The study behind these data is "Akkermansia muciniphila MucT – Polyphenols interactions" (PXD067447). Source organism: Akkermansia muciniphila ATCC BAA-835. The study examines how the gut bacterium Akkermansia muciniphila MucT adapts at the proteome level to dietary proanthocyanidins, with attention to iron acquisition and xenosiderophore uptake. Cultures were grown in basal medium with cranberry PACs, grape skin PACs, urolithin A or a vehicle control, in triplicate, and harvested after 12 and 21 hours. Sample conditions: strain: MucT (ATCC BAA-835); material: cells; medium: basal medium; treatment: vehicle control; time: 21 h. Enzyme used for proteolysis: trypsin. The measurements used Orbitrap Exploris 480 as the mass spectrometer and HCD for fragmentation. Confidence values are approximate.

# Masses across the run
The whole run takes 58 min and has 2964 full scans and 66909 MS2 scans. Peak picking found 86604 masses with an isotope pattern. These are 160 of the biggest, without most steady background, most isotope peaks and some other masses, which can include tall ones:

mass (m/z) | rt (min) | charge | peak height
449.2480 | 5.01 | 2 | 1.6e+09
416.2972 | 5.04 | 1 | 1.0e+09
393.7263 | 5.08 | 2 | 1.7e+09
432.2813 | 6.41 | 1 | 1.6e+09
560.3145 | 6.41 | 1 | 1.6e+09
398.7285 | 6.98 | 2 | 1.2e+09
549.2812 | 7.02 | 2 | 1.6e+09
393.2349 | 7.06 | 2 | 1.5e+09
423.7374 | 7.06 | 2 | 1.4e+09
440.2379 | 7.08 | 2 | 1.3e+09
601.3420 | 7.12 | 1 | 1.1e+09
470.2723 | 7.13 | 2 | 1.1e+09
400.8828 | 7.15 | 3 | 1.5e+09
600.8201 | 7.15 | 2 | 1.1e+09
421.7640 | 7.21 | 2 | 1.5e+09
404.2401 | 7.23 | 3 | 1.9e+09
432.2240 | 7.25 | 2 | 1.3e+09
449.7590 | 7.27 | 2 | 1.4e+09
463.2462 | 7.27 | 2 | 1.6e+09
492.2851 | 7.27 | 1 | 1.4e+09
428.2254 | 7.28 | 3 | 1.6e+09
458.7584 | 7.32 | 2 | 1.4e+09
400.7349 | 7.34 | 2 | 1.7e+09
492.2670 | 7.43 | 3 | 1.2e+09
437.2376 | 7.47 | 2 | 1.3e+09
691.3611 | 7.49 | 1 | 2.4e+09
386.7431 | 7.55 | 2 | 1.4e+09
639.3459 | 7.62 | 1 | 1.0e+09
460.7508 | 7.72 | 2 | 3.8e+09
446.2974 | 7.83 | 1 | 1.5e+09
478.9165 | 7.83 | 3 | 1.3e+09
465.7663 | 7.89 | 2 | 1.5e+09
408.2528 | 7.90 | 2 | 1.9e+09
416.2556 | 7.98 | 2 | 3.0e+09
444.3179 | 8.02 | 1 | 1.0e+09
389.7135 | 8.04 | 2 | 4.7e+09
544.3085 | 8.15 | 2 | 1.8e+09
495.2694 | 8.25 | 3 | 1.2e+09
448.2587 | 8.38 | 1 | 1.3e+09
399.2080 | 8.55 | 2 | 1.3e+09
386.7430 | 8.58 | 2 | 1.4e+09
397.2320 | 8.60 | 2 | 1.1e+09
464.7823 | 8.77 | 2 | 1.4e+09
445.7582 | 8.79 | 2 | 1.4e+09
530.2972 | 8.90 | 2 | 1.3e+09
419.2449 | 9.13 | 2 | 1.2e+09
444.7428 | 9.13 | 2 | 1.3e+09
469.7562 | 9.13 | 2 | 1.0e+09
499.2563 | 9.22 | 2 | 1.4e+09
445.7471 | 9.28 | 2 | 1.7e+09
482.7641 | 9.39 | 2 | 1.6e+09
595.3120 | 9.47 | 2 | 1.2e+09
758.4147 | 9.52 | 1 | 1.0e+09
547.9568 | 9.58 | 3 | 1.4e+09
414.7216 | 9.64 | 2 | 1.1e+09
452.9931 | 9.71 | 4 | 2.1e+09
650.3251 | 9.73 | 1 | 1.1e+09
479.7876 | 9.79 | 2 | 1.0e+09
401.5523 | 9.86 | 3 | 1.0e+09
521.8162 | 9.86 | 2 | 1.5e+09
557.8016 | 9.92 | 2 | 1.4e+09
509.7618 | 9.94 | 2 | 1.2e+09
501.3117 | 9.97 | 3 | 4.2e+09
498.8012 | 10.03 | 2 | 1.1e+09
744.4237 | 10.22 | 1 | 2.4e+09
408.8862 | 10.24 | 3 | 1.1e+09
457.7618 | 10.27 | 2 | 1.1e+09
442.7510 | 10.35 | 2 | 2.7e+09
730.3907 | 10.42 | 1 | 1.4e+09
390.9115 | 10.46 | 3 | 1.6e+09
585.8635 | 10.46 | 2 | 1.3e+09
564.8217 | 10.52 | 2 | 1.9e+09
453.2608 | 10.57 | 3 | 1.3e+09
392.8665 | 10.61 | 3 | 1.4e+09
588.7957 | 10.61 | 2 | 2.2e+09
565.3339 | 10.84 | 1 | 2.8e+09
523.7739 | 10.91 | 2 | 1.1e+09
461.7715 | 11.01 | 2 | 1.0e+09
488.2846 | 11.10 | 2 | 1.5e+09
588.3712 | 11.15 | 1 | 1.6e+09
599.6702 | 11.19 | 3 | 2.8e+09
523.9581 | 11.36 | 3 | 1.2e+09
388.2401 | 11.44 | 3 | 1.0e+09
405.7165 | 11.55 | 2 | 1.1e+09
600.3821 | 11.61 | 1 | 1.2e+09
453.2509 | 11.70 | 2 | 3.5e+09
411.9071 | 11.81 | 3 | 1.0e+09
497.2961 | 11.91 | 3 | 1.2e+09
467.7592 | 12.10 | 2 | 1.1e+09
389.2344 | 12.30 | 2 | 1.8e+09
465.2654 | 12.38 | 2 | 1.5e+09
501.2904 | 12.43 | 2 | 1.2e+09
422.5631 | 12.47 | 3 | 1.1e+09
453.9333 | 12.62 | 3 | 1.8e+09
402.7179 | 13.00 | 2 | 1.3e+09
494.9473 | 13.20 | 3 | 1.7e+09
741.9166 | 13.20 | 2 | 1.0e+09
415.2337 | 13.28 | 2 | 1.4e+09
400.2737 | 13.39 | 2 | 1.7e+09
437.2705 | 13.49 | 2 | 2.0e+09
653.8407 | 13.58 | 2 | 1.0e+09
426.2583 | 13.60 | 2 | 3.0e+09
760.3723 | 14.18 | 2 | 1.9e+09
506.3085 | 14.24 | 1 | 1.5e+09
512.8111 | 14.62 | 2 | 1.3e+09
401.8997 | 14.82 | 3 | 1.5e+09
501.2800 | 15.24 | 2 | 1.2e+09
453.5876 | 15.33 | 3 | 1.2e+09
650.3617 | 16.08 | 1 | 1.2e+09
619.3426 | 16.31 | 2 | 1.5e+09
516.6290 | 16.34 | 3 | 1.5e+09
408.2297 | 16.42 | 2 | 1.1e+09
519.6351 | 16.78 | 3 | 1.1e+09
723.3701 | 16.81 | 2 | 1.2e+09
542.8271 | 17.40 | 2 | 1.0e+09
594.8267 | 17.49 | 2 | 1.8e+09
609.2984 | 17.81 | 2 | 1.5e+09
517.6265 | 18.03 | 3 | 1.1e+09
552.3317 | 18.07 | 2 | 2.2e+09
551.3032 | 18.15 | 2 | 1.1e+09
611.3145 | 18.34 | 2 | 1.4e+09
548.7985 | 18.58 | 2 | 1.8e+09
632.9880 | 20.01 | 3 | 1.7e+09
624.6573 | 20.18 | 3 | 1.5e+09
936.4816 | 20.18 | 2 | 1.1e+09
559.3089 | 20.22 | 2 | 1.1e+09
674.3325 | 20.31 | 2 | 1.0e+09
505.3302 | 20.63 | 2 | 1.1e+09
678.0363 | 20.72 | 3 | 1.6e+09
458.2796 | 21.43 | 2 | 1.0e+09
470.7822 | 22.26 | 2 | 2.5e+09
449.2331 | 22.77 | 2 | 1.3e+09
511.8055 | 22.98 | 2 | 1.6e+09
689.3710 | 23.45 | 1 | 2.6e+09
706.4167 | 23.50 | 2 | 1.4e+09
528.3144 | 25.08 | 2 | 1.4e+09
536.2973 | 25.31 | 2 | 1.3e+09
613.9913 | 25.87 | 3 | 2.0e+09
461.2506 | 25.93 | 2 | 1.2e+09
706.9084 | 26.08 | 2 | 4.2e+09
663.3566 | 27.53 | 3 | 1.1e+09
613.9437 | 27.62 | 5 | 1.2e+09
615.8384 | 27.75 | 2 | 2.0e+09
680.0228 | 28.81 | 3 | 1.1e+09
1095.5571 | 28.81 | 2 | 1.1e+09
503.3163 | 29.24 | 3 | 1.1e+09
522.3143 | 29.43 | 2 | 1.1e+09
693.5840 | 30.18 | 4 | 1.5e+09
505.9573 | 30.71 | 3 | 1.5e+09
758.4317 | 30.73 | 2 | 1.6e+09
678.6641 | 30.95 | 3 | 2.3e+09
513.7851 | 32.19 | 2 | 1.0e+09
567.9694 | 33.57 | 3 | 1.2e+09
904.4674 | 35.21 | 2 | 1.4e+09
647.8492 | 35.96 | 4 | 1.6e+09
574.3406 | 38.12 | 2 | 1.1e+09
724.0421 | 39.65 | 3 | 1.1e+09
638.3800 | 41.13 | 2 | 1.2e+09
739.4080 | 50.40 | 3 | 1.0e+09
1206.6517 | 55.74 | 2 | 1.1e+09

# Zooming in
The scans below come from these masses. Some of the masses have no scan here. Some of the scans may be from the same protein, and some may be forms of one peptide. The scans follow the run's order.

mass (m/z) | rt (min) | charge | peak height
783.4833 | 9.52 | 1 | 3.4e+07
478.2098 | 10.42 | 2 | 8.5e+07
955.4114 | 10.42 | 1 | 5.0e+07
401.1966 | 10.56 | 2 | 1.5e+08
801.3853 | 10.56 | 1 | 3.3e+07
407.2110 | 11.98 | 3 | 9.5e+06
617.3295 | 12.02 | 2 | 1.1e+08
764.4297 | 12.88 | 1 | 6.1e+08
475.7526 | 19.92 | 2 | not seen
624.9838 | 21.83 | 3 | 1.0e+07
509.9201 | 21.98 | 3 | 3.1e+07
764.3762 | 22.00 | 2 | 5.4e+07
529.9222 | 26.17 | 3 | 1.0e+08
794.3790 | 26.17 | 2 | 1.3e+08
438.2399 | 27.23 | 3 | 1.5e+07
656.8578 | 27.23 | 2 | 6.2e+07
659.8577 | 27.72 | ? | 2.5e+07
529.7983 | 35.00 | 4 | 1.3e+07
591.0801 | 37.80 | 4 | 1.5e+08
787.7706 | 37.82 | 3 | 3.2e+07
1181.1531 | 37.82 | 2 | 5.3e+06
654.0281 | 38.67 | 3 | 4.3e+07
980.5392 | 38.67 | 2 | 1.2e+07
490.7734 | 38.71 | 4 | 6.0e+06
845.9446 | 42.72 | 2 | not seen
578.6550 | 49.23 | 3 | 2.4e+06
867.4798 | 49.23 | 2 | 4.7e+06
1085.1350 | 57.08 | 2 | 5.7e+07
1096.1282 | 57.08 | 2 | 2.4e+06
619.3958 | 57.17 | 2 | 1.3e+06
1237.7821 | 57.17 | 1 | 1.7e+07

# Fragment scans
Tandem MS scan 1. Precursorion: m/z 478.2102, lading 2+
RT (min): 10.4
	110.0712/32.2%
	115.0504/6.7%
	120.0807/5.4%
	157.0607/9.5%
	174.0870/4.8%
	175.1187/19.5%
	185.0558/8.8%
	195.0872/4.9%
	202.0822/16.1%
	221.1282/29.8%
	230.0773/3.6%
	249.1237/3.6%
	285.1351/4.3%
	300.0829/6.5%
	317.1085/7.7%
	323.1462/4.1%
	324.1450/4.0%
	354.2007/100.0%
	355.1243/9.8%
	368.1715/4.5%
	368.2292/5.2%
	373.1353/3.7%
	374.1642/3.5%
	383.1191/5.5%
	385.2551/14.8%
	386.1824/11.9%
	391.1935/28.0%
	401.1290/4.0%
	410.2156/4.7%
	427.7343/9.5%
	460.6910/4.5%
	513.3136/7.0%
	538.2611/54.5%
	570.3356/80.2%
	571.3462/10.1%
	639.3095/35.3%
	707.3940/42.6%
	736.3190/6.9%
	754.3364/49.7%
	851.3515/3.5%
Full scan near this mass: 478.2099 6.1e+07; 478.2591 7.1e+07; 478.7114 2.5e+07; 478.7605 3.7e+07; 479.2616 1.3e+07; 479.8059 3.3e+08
Explained peaks: y1 +R at 175.1187; y3 +SE at 391.1935; y4 +F at 538.2611; y5 +T at 639.3095; y6 +D at 754.3364; b2 +SN at 202.0822; b3 +D at 317.1085; y3-NH3 at 374.1642; y6-H2O at 736.3190; y7-NH3 at 851.3515; b2-NH3 at 185.0558; b3-NH3 at 300.0829; b4-NH3 at 401.1290; a2 at 174.0870; imm. F at 120.0807
Rank 1: SNDTFSER [secure, 99%]
Source protein: Citrate synthase (Amuc_1572, B2ULK6)
Looks chimeric with: TFHGQPLR (2+, m/z 478.26): b2 at 249.1237; y3 at 385.2551; b3 at 386.1824; y4 at 513.3136; y5 at 570.3356; y6 at 707.3940

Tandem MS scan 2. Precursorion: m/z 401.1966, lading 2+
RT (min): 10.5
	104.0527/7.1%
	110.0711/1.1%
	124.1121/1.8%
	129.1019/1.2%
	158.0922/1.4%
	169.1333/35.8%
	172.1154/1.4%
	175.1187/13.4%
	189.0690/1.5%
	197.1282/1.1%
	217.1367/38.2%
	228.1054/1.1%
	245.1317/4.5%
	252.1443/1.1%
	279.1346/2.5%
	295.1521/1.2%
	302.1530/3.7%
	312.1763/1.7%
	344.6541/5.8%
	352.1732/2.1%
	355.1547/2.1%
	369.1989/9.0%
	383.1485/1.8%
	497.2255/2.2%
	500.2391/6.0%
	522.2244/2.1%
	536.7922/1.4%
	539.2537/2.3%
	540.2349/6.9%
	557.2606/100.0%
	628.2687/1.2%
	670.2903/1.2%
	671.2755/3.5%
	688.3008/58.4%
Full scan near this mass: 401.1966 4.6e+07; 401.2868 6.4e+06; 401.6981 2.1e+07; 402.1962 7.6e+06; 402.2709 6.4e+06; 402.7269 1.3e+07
Explained peaks: y1 +R at 175.1187; y2 +H at 312.1763; y3 +G at 369.1989; y4 +M at 500.2391; y5 +G at 557.2606; y5(2+) at 279.1346; y6 +M at 688.3008; y6(2+) at 344.6541; b2 +IM at 245.1317; b3 +G at 302.1530; y1-NH3 at 158.0922; y2-NH3 at 295.1521; y3-NH3 at 352.1732; y5-NH3 at 540.2349; y6-NH3 at 671.2755; a2 at 217.1367; internal MG at 189.0690; internal GMGH at 383.1485; imm. M at 104.0527; imm. H at 110.0711
Rank 1: IMGMGHR [secure, 99%]
Source protein: Citrate synthase (Amuc_1572, B2ULK6)

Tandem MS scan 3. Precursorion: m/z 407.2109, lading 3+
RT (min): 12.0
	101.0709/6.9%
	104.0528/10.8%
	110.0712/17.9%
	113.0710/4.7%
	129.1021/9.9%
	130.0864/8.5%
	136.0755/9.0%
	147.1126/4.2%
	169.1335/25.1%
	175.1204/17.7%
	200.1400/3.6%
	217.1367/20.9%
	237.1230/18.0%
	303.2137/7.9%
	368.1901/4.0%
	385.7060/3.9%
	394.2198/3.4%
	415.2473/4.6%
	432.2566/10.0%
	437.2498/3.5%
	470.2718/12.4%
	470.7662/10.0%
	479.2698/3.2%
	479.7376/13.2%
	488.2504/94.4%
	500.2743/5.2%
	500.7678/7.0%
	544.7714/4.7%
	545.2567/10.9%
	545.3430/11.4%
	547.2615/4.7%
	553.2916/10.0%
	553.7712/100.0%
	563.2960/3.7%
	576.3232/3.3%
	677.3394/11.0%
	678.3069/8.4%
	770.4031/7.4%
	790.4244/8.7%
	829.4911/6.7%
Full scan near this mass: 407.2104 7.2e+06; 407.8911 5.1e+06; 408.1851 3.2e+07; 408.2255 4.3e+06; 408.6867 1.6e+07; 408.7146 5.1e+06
Against scan 2, the neutral mass is about 418.23 Da heavier. Recurring here: scan 2's y1. Moved by the same mass, divided by the ion's charge: scan 2's y5(2+) to 488.2504 (y8(2+) here), y6(2+) to 553.7712 (y9(2+) here).
Explained peaks: y1 +R at 175.1204; y3 +VY at 437.2498; y6(2+) +GHR at 394.2198; y8(2+) +GM at 488.2504; y9(2+) +M at 553.7712; y4-NH3 at 576.3232; y6-NH3 at 770.4031; y6-NH3(2+) at 385.7060; y8-NH3(2+) at 479.7376; y9-NH3(2+) at 545.2567; a2 at 217.1367; imm. M at 104.0528; imm. H at 110.0712; imm. Y at 136.0755
Rank 1: IMGMGHRVYR [secure, 99%]
Source protein: Citrate synthase (Amuc_1572, B2ULK6)

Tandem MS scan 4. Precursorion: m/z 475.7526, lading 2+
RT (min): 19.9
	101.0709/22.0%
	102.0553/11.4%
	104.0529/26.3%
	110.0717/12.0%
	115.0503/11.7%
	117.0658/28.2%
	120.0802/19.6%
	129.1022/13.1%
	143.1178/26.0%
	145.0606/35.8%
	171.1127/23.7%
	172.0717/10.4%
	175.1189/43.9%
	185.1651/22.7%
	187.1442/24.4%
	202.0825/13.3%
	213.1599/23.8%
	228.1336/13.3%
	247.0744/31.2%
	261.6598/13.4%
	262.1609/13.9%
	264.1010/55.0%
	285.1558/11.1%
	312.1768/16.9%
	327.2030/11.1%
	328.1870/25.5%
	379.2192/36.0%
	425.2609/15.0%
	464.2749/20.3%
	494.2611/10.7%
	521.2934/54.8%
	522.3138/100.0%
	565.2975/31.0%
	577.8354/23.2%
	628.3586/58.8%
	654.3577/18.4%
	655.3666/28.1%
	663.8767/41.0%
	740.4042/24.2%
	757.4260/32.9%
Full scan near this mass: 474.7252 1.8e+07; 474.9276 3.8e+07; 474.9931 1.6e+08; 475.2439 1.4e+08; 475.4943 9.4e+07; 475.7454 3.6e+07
Explained peaks: y4 at 494.2611; y5 +A at 565.2975; y1-H2O at 129.1022; imm. E at 102.0553; imm. F at 120.0802
Rank 1: ASNIAAEFK [probable, 90%]
Source protein: Biotin/lipoyl attachment domain-containing protein (Amuc_0947, B2UQP4)

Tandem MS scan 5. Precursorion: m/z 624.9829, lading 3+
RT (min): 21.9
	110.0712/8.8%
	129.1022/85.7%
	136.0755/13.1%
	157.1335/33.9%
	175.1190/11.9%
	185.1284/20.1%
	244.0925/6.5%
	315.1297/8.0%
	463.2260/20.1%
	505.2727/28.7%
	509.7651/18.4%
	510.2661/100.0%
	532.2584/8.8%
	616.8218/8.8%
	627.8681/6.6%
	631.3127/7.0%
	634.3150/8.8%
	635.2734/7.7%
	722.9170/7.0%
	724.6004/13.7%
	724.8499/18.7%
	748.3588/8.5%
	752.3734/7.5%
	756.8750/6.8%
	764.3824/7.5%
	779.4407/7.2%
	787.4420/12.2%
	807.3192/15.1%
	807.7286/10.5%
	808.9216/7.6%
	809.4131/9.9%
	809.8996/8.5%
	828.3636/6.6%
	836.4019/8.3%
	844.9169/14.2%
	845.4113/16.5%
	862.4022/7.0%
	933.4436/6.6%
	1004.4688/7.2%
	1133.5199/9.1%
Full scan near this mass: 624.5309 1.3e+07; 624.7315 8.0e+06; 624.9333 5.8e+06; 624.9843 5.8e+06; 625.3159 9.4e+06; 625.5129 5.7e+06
Explained peaks: y1 +R at 175.1190; y9 at 1004.4688; b15(2+) at 756.8750; b15-NH3(2+) at 748.3588
Rank 1: GIIANESALSDVRGEEGR [uncertain, 60%]; else anything else [uncertain, 40%]
Source protein: Citrate synthase (Amuc_1572, B2ULK6), if the peptide is right

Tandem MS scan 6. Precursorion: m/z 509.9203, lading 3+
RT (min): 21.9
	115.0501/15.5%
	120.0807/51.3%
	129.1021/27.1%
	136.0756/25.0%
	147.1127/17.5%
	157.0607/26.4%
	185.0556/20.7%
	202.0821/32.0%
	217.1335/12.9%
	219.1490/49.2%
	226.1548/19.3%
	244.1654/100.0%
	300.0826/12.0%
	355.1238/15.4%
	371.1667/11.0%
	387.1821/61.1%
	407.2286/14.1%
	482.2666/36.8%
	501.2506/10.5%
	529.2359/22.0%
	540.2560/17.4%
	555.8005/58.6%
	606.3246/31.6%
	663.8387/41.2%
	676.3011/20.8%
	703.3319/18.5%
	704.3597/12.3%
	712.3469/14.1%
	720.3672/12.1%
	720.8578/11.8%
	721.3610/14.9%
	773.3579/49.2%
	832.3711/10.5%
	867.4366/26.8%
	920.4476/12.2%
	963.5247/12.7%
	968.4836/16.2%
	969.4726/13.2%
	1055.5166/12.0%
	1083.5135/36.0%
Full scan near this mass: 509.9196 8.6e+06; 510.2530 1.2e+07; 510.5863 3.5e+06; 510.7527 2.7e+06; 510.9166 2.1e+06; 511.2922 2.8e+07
Explained peaks: y1 +K at 147.1127; y2 +P at 244.1654; y3 +Y at 407.2286; y8 at 963.5247; y8(2+) at 482.2666; y9(2+) +F at 555.8005; y10(2+) +T at 606.3246; y11(2+) +D at 663.8387; y12(2+) +N at 720.8578; b2 +SN at 202.0821; y1-H2O at 129.1021; y2-H2O at 226.1548; y12-NH3(2+) at 712.3469; b2-NH3 at 185.0556; b3-NH3 at 300.0826; imm. F at 120.0807; imm. Y at 136.0756; y12(2+) 13C at 721.3610
Rank 1: SNDTFSERLAYPK [secure, 99%]
Source protein: Citrate synthase (Amuc_1572, B2ULK6)
Looks chimeric with: FVPFSAHQS (2+, m/z 510.25): y3 at 371.1667; y5 at 529.2359; y6 at 676.3011; y7 at 773.3579

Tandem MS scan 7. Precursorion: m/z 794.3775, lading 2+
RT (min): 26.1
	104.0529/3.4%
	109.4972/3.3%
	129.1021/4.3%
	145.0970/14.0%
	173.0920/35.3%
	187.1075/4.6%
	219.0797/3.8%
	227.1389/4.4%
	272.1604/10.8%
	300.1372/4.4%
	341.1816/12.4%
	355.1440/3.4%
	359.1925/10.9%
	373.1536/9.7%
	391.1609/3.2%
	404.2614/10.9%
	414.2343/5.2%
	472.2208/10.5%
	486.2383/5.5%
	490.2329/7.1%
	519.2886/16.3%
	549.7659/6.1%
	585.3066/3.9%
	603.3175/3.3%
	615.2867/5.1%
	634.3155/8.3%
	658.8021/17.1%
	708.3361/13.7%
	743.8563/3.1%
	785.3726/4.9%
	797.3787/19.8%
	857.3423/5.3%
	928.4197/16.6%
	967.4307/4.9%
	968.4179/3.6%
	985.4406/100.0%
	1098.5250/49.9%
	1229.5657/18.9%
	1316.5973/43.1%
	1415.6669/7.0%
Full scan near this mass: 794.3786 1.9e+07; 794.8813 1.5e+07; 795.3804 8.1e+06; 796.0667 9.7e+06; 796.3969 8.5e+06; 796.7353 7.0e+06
Explained peaks: y3 +RTK at 404.2614; y4 +D at 519.2886; y5 +D at 634.3155; y6 +Y at 797.3787; y7 +M at 928.4197; y8 +G at 985.4406; y9 +L at 1098.5250; y9(2+) at 549.7659; y10 +M at 1229.5657; y10(2+) at 615.2867; y11 +S at 1316.5973; y11(2+) at 658.8021; y12 +V at 1415.6669; y12(2+) at 708.3361; y13(2+) +A at 743.8563; b2 +TA at 173.0920; b3 +V at 272.1604; b4 +S at 359.1925; b5 +M at 490.2329; b6 +L at 603.3175; y1-H2O at 129.1021; y8-H2O at 967.4307; y8-NH3 at 968.4179; b4-H2O at 341.1816; b5-H2O at 472.2208; b6-H2O at 585.3066; a2 at 145.0970; precursor-H2O(2+) at 785.3726; internal VS at 187.1075; internal SM at 219.0797; imm. M at 104.0529
Rank 1: TAVSMLGMYDDRTK [secure, 99%]
Source protein: Citrate synthase (Amuc_1572, B2ULK6)

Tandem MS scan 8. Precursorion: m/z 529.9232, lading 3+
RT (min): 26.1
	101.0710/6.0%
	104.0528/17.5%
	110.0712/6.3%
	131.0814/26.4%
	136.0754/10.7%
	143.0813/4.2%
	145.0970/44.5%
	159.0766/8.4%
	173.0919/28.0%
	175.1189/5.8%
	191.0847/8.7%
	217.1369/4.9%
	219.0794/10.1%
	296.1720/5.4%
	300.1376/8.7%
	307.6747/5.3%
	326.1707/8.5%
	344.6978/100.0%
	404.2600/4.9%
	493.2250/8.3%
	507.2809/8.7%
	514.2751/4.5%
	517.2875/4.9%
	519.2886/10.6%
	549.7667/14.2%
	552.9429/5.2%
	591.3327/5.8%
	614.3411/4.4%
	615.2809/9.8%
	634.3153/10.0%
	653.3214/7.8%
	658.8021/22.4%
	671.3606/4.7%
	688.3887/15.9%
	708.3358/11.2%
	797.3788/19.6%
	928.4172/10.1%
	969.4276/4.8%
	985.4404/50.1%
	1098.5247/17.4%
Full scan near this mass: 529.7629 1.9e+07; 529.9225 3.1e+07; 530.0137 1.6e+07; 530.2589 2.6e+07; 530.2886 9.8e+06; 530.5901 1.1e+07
Same neutral mass as scan 7, in a different charge state and at about the same time. The peaks in common include that scan's y6, y7, y8, y9, y9(2+), y10(2+), y11(2+) and y12(2+).
Explained peaks: y3 +RTK at 404.2600; y4 +D at 519.2886; y5 +D at 634.3153; y6 +Y at 797.3788; y7 +M at 928.4172; y8 +G at 985.4404; y8(2+) at 493.2250; y9 +L at 1098.5247; y9(2+) at 549.7667; y10(2+) +M at 615.2809; y11(2+) +S at 658.8021; y12(2+) +V at 708.3358; b2 +TA at 173.0919; a2 at 145.0970; internal SM-CO at 191.0847; internal SM at 219.0794; imm. M at 104.0528; imm. Y at 136.0754
Rank 1: TAVSMLGMYDDRTK [secure, 99%]
Source protein: Citrate synthase (Amuc_1572, B2ULK6)

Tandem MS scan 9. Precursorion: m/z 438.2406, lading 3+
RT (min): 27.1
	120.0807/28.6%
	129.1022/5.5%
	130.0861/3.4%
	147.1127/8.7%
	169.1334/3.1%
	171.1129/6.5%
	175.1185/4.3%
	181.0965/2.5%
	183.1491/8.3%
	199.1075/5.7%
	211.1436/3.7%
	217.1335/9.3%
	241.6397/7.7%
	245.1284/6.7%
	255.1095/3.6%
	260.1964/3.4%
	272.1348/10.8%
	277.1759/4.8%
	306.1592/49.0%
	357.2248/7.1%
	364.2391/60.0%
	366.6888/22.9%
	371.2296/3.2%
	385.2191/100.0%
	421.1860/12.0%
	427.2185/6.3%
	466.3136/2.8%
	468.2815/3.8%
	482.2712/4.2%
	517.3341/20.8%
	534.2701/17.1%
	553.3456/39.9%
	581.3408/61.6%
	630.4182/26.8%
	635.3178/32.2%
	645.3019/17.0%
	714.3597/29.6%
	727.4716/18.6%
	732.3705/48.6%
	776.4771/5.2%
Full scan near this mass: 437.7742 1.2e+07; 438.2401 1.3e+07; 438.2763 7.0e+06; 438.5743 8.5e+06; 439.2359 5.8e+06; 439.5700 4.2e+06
Explained peaks: y1 +R at 175.1185; y2 +M at 306.1592; y3 +D at 421.1860; y4 +I at 534.2701; y5 +T at 635.3178; y6 +P at 732.3705; y6(2+) at 366.6888; b2 +DR at 272.1348; b3 +I at 385.2191; b4 +P at 482.2712; b4(2+) at 241.6397; b5 +V at 581.3408; y6-H2O at 714.3597; b2-NH3 at 255.1095; a3 at 357.2248; a5 at 553.3456; internal PT-CO at 171.1129; internal PT-H2O at 181.0965; internal IP-CO at 183.1491; internal PT at 199.1075; internal IP at 211.1436; internal PTID at 427.2185; internal RIPV at 466.3136
Rank 1: DRIPVPTIDMR [secure, 99%]
Source protein: Citrate synthase (Amuc_1572, B2ULK6)

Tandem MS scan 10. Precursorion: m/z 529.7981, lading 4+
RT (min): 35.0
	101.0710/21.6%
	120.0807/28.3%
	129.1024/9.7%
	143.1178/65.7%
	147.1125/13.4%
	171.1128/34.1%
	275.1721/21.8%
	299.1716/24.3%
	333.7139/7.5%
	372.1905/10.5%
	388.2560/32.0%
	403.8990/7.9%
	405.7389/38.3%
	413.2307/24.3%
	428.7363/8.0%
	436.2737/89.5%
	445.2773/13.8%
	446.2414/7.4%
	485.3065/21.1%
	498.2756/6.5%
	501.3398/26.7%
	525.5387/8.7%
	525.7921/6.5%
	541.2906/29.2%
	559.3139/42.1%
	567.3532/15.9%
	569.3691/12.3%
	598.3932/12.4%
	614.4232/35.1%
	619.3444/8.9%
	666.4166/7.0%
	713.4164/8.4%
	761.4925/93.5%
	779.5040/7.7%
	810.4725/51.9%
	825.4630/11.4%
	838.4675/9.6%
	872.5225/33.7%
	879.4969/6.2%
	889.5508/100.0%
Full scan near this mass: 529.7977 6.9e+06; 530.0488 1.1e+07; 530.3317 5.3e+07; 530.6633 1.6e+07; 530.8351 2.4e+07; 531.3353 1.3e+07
Explained peaks: y1 +K at 147.1125; y7 at 879.4969; b10(2+) at 619.3444; b10(3+) at 413.2307; b14(2+) at 838.4675; b14(3+) at 559.3139; y1-H2O at 129.1024; b8-NH3(2+) at 498.2756; precursor-NH3(4+) at 525.5387; imm. Q at 101.0710; imm. F at 120.0807; precursor-NH3(4+) 13C at 525.7921
Rank 1: RLRSDRDLPQPILDFFK [uncertain, 60%]; else anything else [uncertain, 40%]
Source protein: Citrate synthase (Amuc_1572, B2ULK6), if the peptide is right

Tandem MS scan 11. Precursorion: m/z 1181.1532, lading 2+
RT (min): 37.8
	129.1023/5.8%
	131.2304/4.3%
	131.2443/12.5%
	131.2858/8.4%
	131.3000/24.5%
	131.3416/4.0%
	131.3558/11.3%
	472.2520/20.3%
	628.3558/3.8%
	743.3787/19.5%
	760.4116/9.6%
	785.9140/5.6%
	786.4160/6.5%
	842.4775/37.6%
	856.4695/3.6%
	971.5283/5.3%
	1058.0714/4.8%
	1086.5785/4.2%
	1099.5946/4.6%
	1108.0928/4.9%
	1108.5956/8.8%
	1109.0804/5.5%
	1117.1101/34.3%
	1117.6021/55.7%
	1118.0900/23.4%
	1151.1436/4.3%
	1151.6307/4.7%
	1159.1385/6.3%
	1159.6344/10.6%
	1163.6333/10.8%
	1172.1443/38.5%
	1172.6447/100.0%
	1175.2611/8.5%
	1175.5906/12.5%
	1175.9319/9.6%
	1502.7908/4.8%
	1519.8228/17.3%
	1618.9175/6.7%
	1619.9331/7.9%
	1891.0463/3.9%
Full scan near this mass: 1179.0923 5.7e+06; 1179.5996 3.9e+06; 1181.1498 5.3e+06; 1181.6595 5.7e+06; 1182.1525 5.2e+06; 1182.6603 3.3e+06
Explained peaks: y7 at 842.4775; y14 at 1618.9175; b4 at 472.2520; b5 +R at 628.3558; b6 +D at 743.3787; b7 +L at 856.4695; b13 at 1519.8228; b13(2+) at 760.4116; b16(2+) +FFK at 971.5283; b19(2+) +TAT at 1108.0928; y1-H2O at 129.1023; b13-NH3 at 1502.7908; b19-NH3(2+) at 1099.5946; precursor-H2O(2+) at 1172.1443; precursor-NH3(2+) at 1172.6447; b19(2+) 13C at 1108.5956; y14 13C at 1619.9331
Rank 1: LRSDRDLPQPILDFFKTATK [probable, 90%]
Source protein: Citrate synthase (Amuc_1572, B2ULK6)

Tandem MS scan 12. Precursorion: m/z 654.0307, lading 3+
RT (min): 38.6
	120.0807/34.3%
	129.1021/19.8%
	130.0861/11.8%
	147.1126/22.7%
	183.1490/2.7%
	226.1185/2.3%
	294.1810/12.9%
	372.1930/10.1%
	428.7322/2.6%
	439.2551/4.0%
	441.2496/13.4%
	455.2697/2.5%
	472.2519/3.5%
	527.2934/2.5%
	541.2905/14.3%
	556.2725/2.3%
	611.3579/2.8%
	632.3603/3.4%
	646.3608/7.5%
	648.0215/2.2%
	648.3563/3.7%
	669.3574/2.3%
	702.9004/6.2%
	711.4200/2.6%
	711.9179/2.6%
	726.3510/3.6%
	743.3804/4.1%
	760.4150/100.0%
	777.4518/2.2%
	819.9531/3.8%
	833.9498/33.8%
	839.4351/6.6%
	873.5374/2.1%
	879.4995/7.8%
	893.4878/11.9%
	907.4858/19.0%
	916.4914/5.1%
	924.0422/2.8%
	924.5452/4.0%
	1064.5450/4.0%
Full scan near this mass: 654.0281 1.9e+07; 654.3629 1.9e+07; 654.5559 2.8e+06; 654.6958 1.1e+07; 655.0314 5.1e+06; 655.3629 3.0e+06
Against scan 11, the neutral mass is about 401.22 Da lighter. The peaks in common include that scan's b4, b6 and b13(2+). Moved by the same mass, divided by the ion's charge: that scan's b19(2+) to 907.4858 (b15(2+) here), y7 to 441.2496 (y3 here).
Explained peaks: y1 +K at 147.1126; y2 +F at 294.1810; y3 +F at 441.2496; y4 +D at 556.2725; y5 +L at 669.3574; y7 +PI at 879.4995; b4 at 472.2519; b6 +RD at 743.3804; b6(2+) at 372.1930; b7(2+) +L at 428.7322; b9(2+) +PQ at 541.2905; b11(2+) +PI at 646.3608; b12(2+) +L at 702.9004; b13(2+) +D at 760.4150; b14(2+) +F at 833.9498; b15(2+) +F at 907.4858; y1-H2O at 129.1021; y1-NH3 at 130.0861; b6-NH3 at 726.3510; b7-NH3 at 839.4351; b9-NH3 at 1064.5450; precursor-H2O(3+) at 648.0215; precursor-NH3(3+) at 648.3563; internal PQ at 226.1185; internal PILD at 439.2551; imm. F at 120.0807
Rank 1: LRSDRDLPQPILDFFK [secure, 99%]
Source protein: Citrate synthase (Amuc_1572, B2ULK6)

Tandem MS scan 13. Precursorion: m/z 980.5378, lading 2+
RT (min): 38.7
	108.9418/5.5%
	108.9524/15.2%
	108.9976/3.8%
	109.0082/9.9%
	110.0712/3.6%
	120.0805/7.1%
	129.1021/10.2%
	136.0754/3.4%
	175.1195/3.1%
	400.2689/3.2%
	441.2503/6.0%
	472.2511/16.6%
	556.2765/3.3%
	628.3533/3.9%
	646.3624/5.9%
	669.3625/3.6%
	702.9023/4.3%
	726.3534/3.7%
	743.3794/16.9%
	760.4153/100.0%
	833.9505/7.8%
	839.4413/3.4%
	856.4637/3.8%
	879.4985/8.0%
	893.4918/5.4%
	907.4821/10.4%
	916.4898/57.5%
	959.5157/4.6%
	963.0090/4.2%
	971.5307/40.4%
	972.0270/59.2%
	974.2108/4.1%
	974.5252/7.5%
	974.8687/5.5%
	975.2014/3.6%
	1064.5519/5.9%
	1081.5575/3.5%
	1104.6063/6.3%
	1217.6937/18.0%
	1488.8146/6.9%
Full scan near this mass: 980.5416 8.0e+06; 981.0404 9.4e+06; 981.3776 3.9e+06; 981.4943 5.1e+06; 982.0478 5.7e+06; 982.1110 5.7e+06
The same neutral mass as scan 12, in a different charge state and at about the same time. Recurring here: scan 12's b12(2+), b13(2+), b14(2+), b15(2+), y3, y4, y5 and y7.
Explained peaks: y3 +FFK at 441.2503; y4 +D at 556.2765; y5 +L at 669.3625; y7 +PI at 879.4985; y9 +PQ at 1104.6063; y10 +L at 1217.6937; y12 +RD at 1488.8146; b4 at 472.2511; b5 +R at 628.3533; b6 +D at 743.3794; b7 +L at 856.4637; b11(2+) at 646.3624; b12(2+) +L at 702.9023; b13(2+) +D at 760.4153; b14(2+) +F at 833.9505; b15(2+) +F at 907.4821; y1-H2O at 129.1021; b6-NH3 at 726.3534; b7-NH3 at 839.4413; b9-NH3 at 1064.5519; precursor-H2O(2+) at 971.5307; precursor-NH3(2+) at 972.0270; imm. F at 120.0805
Rank 1: LRSDRDLPQPILDFFK [secure, 99%]
Source protein: Citrate synthase (Amuc_1572, B2ULK6)

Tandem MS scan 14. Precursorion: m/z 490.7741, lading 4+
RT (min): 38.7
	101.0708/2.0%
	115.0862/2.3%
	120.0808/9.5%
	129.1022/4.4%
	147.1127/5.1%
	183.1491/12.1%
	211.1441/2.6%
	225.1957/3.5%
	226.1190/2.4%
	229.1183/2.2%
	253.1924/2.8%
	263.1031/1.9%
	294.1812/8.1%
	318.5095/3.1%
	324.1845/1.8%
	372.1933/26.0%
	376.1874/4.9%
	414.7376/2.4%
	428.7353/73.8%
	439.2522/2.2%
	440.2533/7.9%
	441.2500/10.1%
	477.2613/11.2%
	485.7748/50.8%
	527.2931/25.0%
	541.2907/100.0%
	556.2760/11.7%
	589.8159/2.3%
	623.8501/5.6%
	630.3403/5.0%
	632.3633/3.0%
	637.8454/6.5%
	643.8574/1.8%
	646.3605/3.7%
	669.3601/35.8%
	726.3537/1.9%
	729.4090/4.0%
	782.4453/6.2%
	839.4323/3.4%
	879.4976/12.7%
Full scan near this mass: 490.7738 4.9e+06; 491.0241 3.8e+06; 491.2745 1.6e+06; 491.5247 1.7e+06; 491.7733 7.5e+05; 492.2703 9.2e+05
Same neutral mass as scan 12, in a different charge state and at about the same time. The peaks in common include that scan's b9(2+), b11(2+), y1, y2, y3, y4, y5 and y7.
Explained peaks: y1 +K at 147.1127; y2 +F at 294.1812; y3 +F at 441.2500; y4 +D at 556.2760; y5 +L at 669.3601; y6 +I at 782.4453; y7 +P at 879.4976; y7(2+) at 440.2533; b6(2+) at 372.1933; b7(2+) +L at 428.7353; b8(2+) +P at 477.2613; b8(3+) at 318.5095; b9(2+) +Q at 541.2907; b10(2+) +P at 589.8159; b11(2+) +I at 646.3605; y1-H2O at 129.1022; b6-NH3 at 726.3537; b7-NH3 at 839.4323; b11-NH3(2+) at 637.8454; internal LP-CO at 183.1491; internal LP at 211.1441; internal PQ at 226.1190; internal DL at 229.1183; internal DF at 263.1031; internal LDF at 376.1874; internal PILD at 439.2522; imm. Q at 101.0708; imm. F at 120.0808
Rank 1: LRSDRDLPQPILDFFK [secure, 99%]
Source protein: Citrate synthase (Amuc_1572, B2ULK6)

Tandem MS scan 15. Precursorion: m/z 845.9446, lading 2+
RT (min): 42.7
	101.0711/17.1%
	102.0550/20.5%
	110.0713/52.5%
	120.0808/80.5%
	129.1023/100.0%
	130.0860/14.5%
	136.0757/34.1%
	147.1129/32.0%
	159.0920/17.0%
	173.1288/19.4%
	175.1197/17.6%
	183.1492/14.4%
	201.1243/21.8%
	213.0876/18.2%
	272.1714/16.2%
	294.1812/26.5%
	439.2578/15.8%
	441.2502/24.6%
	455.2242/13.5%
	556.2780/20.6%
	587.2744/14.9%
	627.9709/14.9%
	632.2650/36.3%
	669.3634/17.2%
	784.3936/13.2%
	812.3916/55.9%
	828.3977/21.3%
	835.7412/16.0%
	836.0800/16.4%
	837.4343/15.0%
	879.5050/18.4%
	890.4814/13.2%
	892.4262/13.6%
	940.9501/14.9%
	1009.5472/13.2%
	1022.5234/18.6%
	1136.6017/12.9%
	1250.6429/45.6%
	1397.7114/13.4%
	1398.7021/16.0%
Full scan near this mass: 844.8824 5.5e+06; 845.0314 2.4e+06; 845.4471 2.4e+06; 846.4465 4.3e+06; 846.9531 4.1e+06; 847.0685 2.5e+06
Relative to scan 13, the neutral mass is about 269.19 Da lighter. The peaks in common include scan 13's y3, y4, y5 and y7. Moved by the same mass: scan 13's b7 to 587.2744 (b5 here).
Explained peaks: y1 +K at 147.1129; y2 +F at 294.1812; y3 +F at 441.2502; y4 +D at 556.2780; y5 +L at 669.3634; y7 +PI at 879.5050; b5 at 587.2744; b7 +PQ at 812.3916; b8(2+) +P at 455.2242; b9 +I at 1022.5234; b11 +LD at 1250.6429; b12 +F at 1397.7114; y1-H2O at 129.1023; y1-NH3 at 130.0860; b8-NH3 at 892.4262; a7 at 784.3936; precursor-NH3(2+) at 837.4343; internal PILD at 439.2578; imm. Q at 101.0711; imm. F at 120.0808
Rank 1: SDRDLPQPILDFFK [secure, 99%]
Source protein: Citrate synthase (Amuc_1572, B2ULK6)

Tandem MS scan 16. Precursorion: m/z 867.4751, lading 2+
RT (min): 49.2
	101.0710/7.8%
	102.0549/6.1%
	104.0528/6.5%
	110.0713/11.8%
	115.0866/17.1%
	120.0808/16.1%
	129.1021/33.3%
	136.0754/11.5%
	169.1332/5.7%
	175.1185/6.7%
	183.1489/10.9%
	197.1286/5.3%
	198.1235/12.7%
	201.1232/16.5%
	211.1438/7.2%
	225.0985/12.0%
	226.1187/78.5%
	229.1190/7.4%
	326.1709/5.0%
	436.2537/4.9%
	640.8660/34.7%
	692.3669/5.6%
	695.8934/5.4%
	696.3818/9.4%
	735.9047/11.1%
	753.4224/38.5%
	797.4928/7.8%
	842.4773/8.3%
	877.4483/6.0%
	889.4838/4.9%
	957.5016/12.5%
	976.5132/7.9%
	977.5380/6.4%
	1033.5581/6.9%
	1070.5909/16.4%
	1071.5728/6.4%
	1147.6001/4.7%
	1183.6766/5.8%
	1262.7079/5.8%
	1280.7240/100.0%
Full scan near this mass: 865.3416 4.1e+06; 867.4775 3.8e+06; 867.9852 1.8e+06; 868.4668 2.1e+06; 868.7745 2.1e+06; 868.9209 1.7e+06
Explained peaks: y7 at 842.4773; y8 +D at 957.5016; y9 +L at 1070.5909; y10 +I at 1183.6766; y11 +P at 1280.7240; y11(2+) at 640.8660; y13(2+) +PQ at 753.4224; b2 +DL at 229.1190; b3 +P at 326.1709; y1-H2O at 129.1021; y11-H2O at 1262.7079; y12-H2O(2+) at 695.8934; y12-NH3(2+) at 696.3818; a2 at 201.1232; internal LP-CO at 183.1489; internal PQ-CO at 198.1235; internal LP at 211.1438; internal PQ at 226.1187; internal LPQP at 436.2537; imm. Q at 101.0710; imm. F at 120.0808
Rank 1: DLPQPILDFFKTATK [secure, 99%]
Source protein: Citrate synthase (Amuc_1572, B2ULK6)

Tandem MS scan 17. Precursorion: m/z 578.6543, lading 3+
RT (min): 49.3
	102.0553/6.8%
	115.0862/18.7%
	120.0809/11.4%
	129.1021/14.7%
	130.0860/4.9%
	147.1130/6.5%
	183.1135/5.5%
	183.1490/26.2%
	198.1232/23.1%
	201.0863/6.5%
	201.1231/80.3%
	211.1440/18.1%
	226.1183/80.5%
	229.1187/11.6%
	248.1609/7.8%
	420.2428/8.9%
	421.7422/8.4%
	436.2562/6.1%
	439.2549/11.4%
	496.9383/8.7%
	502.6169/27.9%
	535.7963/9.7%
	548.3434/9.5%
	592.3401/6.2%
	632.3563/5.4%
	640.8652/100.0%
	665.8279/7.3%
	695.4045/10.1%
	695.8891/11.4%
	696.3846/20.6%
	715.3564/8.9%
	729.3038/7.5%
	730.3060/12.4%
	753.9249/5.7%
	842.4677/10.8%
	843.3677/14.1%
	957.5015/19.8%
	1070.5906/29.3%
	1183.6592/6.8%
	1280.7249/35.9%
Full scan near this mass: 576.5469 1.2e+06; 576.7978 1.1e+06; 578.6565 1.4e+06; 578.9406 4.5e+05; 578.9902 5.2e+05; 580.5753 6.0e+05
Same neutral mass as scan 16, in a different charge state and at about the same time. The peaks in common include scan 16's b2, y7, y8, y9, y10, y11 and y11(2+).
Explained peaks: y1 +K at 147.1130; y2 +T at 248.1609; y4 +TA at 420.2428; y5 +K at 548.3434; y6 +F at 695.4045; y7 +F at 842.4677; y7(2+) at 421.7422; y8 +D at 957.5015; y9 +L at 1070.5906; y9(2+) at 535.7963; y10 +I at 1183.6592; y10(2+) at 592.3401; y11 +P at 1280.7249; y11(2+) at 640.8652; y13(3+) +PQ at 502.6169; b2 +DL at 229.1187; y1-H2O at 129.1021; y1-NH3 at 130.0860; y11-NH3(2+) at 632.3563; y12-H2O(2+) at 695.8891; y12-NH3(2+) at 696.3846; a2 at 201.1231; internal LP-CO at 183.1490; internal PQ-CO at 198.1232; internal LP at 211.1440; internal PQ at 226.1183; internal LPQP at 436.2562; internal PILD at 439.2549; imm. F at 120.0809
Rank 1: DLPQPILDFFKTATK [secure, 99%]
Source protein: Citrate synthase (Amuc_1572, B2ULK6)

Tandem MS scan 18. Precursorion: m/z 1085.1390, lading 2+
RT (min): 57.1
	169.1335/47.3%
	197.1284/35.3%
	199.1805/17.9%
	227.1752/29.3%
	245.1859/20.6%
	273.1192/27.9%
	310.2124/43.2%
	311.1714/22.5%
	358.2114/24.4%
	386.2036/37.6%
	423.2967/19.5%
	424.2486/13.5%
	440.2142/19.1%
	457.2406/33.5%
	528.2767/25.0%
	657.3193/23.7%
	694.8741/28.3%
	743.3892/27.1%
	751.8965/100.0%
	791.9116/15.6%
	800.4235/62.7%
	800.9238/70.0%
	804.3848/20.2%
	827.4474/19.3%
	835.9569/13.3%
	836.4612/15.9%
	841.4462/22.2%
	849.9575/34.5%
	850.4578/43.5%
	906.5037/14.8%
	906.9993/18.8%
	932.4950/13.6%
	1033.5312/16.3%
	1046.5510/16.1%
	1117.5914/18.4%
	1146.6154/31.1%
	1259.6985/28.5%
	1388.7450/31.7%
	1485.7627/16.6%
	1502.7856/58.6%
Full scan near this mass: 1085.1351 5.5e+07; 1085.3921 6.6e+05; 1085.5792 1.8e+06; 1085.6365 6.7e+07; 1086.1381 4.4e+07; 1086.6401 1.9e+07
Explained peaks: y2 +LL at 245.1859; b3 +ASN at 273.1192; b4 +I at 386.2036; b5 +A at 457.2406; b6 +A at 528.2767; b7 +E at 657.3193; b8 +F at 804.3848; b10 +KT at 1033.5312; b11 +L at 1146.6154; b12 +L at 1259.6985; b13 +E at 1388.7450; b13(2+) at 694.8741; b14 +N at 1502.7856; b14(2+) at 751.8965; b15(2+) +P at 800.4235; b16(2+) +V at 849.9575; b17(2+) +L at 906.5037; y2-H2O at 227.1752; b5-NH3 at 440.2142; b14-NH3 at 1485.7627; b14-NH3(2+) at 743.3892; b15-NH3(2+) at 791.9116; b16-NH3(2+) at 841.4462; a4 at 358.2114; internal PV-CO at 169.1335; internal PV at 197.1284; internal PVL at 310.2124; internal NPV at 311.1714; internal PVLL at 423.2967; b15(2+) 13C at 800.9238; b16(2+) 13C at 850.4578; b17(2+) 13C at 906.9993
Rank 1: ASNIAAEFKTLLENPVLLLL [probable, 90%]
Source protein: Biotin/lipoyl attachment domain-containing protein (Amuc_0947, B2UQP4)

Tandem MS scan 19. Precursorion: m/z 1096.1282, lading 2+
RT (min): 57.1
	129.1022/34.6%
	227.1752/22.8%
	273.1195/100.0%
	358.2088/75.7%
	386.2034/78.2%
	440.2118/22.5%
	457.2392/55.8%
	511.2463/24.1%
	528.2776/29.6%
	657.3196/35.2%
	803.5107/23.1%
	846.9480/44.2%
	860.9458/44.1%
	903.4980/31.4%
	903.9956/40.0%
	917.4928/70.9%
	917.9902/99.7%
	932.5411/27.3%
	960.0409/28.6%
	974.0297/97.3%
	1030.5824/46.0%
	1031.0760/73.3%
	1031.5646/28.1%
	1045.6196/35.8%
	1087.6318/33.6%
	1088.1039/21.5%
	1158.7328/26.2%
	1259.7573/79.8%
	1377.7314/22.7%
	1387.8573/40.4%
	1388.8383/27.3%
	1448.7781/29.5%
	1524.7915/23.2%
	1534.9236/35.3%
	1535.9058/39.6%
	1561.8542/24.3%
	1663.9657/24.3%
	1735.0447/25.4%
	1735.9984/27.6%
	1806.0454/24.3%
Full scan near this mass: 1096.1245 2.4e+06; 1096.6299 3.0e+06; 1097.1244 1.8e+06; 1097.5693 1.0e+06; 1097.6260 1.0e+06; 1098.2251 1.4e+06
Against scan 18, this peptide measures about 21.98 Da heavier. The peaks in common include scan 18's b3, b4, b5, b6 and b7. Moved by the same mass, divided by the ion's charge: that scan's b16(2+) to 860.9458, b17(2+) to 917.4928.
Explained peaks: y8 at 932.5411; y9 +L at 1045.6196; y11 +TL at 1259.7573; y12 +K at 1387.8573; y13 +F at 1534.9236; y14 +E at 1663.9657; y16 +AA at 1806.0454; b3 +ASN at 273.1195; b4 +I at 386.2034; b5 +A at 457.2392; b6 +A at 528.2776; b7 +E at 657.3196; b16(2+) at 860.9458; b17(2+) +L at 917.4928; b18(2+) +L at 974.0297; b19(2+) +L at 1030.5824; y2-H2O at 227.1752; b5-NH3 at 440.2118; b6-NH3 at 511.2463; a4 at 358.2088; b17(2+) 13C at 917.9902; b19(2+) 13C at 1031.0760
Rank 1: ASNIAAEFKTLLENPVLLLL plus a sodium ion in place of a proton (+21.982 Da), site not determined [probable, 90%]
Source protein: Biotin/lipoyl attachment domain-containing protein (Amuc_0947, B2UQP4)

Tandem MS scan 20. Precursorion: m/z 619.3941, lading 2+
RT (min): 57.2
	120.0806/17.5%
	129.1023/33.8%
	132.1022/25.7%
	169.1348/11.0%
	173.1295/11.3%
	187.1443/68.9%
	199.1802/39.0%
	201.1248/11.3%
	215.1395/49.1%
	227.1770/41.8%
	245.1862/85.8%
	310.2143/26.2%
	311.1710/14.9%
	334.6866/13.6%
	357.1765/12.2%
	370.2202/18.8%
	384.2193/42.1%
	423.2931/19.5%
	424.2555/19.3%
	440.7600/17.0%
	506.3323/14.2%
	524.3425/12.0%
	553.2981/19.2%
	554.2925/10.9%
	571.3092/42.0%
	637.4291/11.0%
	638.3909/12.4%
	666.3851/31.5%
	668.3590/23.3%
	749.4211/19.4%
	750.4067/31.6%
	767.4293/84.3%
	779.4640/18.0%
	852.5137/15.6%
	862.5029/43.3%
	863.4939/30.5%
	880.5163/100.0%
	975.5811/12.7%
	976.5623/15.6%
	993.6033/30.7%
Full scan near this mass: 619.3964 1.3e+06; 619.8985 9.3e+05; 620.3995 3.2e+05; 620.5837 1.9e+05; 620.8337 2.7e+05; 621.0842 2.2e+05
Explained peaks: y1 +L at 132.1022; y2 +L at 245.1862; b2 +TL at 215.1395; b5 +LEN at 571.3092; b6 +P at 668.3590; b7 +V at 767.4293; b8 +L at 880.5163; b9 +L at 993.6033; y2-H2O at 227.1770; b3-H2O at 310.2143; b5-H2O at 553.2981; b7-H2O at 749.4211; b7-NH3 at 750.4067; b8-H2O at 862.5029; b8-NH3 at 863.4939; b9-H2O at 975.5811; a2 at 187.1443; internal NPV at 311.1710; internal LEN at 357.1765; internal NPVL at 424.2555
Rank 1: TLLENPVLLLL [secure, 99%]
Source protein: Biotin/lipoyl attachment domain-containing protein (Amuc_0947, B2UQP4)

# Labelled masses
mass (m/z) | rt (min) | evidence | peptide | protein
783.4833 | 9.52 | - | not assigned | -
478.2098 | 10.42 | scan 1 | SNDTFSER | Citrate synthase (B2ULK6)
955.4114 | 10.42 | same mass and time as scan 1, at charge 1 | SNDTFSER | Citrate synthase (B2ULK6)
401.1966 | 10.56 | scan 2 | IMGMGHR | Citrate synthase (B2ULK6)
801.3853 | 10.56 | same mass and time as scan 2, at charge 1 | IMGMGHR | Citrate synthase (B2ULK6)
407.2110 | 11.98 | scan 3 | IMGMGHRVYR | Citrate synthase (B2ULK6)
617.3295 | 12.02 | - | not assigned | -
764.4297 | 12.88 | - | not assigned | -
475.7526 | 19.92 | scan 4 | ASNIAAEFK | Biotin/lipoyl attachment domain-containing protein (B2UQP4)
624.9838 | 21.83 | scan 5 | GIIANESALSDVRGEEGR (uncertain) | Citrate synthase (B2ULK6), if the peptide is right
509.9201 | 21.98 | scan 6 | SNDTFSERLAYPK | Citrate synthase (B2ULK6)
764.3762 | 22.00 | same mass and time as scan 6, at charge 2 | SNDTFSERLAYPK | Citrate synthase (B2ULK6)
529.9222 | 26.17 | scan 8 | TAVSMLGMYDDRTK | Citrate synthase (B2ULK6)
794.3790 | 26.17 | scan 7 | TAVSMLGMYDDRTK | Citrate synthase (B2ULK6)
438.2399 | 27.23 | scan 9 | DRIPVPTIDMR | Citrate synthase (B2ULK6)
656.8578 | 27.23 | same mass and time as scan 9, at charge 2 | DRIPVPTIDMR | Citrate synthase (B2ULK6)
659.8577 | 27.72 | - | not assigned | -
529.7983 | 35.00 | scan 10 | RLRSDRDLPQPILDFFK (uncertain) | Citrate synthase (B2ULK6), if the peptide is right
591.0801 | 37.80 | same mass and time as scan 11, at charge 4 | LRSDRDLPQPILDFFKTATK | Citrate synthase (B2ULK6)
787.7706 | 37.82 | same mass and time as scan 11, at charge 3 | LRSDRDLPQPILDFFKTATK | Citrate synthase (B2ULK6)
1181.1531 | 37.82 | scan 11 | LRSDRDLPQPILDFFKTATK | Citrate synthase (B2ULK6)
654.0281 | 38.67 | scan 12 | LRSDRDLPQPILDFFK | Citrate synthase (B2ULK6)
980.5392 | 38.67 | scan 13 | LRSDRDLPQPILDFFK | Citrate synthase (B2ULK6)
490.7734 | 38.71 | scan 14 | LRSDRDLPQPILDFFK | Citrate synthase (B2ULK6)
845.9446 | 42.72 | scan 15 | SDRDLPQPILDFFK | Citrate synthase (B2ULK6)
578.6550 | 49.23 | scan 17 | DLPQPILDFFKTATK | Citrate synthase (B2ULK6)
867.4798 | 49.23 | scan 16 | DLPQPILDFFKTATK | Citrate synthase (B2ULK6)
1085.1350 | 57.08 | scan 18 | ASNIAAEFKTLLENPVLLLL | Biotin/lipoyl attachment domain-containing protein (B2UQP4)
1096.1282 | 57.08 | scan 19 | ASNIAAEFKTLLENPVLLLL + a sodium ion in place of a proton (+21.982 Da) (site open) | Biotin/lipoyl attachment domain-containing protein (B2UQP4)
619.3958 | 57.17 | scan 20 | TLLENPVLLLL | Biotin/lipoyl attachment domain-containing protein (B2UQP4)
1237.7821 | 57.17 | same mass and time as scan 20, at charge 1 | TLLENPVLLLL | Biotin/lipoyl attachment domain-containing protein (B2UQP4)

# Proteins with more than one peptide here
- Scans 1, 2, 3, 6, 7, 8, 9, 11, 12, 13, 14, 15, 16 and 17: 10 peptides of Citrate synthase (Amuc_1572, B2ULK6). These scans cover residues 2-14, 77-96, 106-119, 260-269 and 370-380 of its 380 residues. Scans 5 and 10 may belong here too.
- Scans 4, 18, 19 and 20: 3 peptides of Biotin/lipoyl attachment domain-containing protein (Amuc_0947, B2UQP4). These scans cover residues 327-346 of its 346 residues.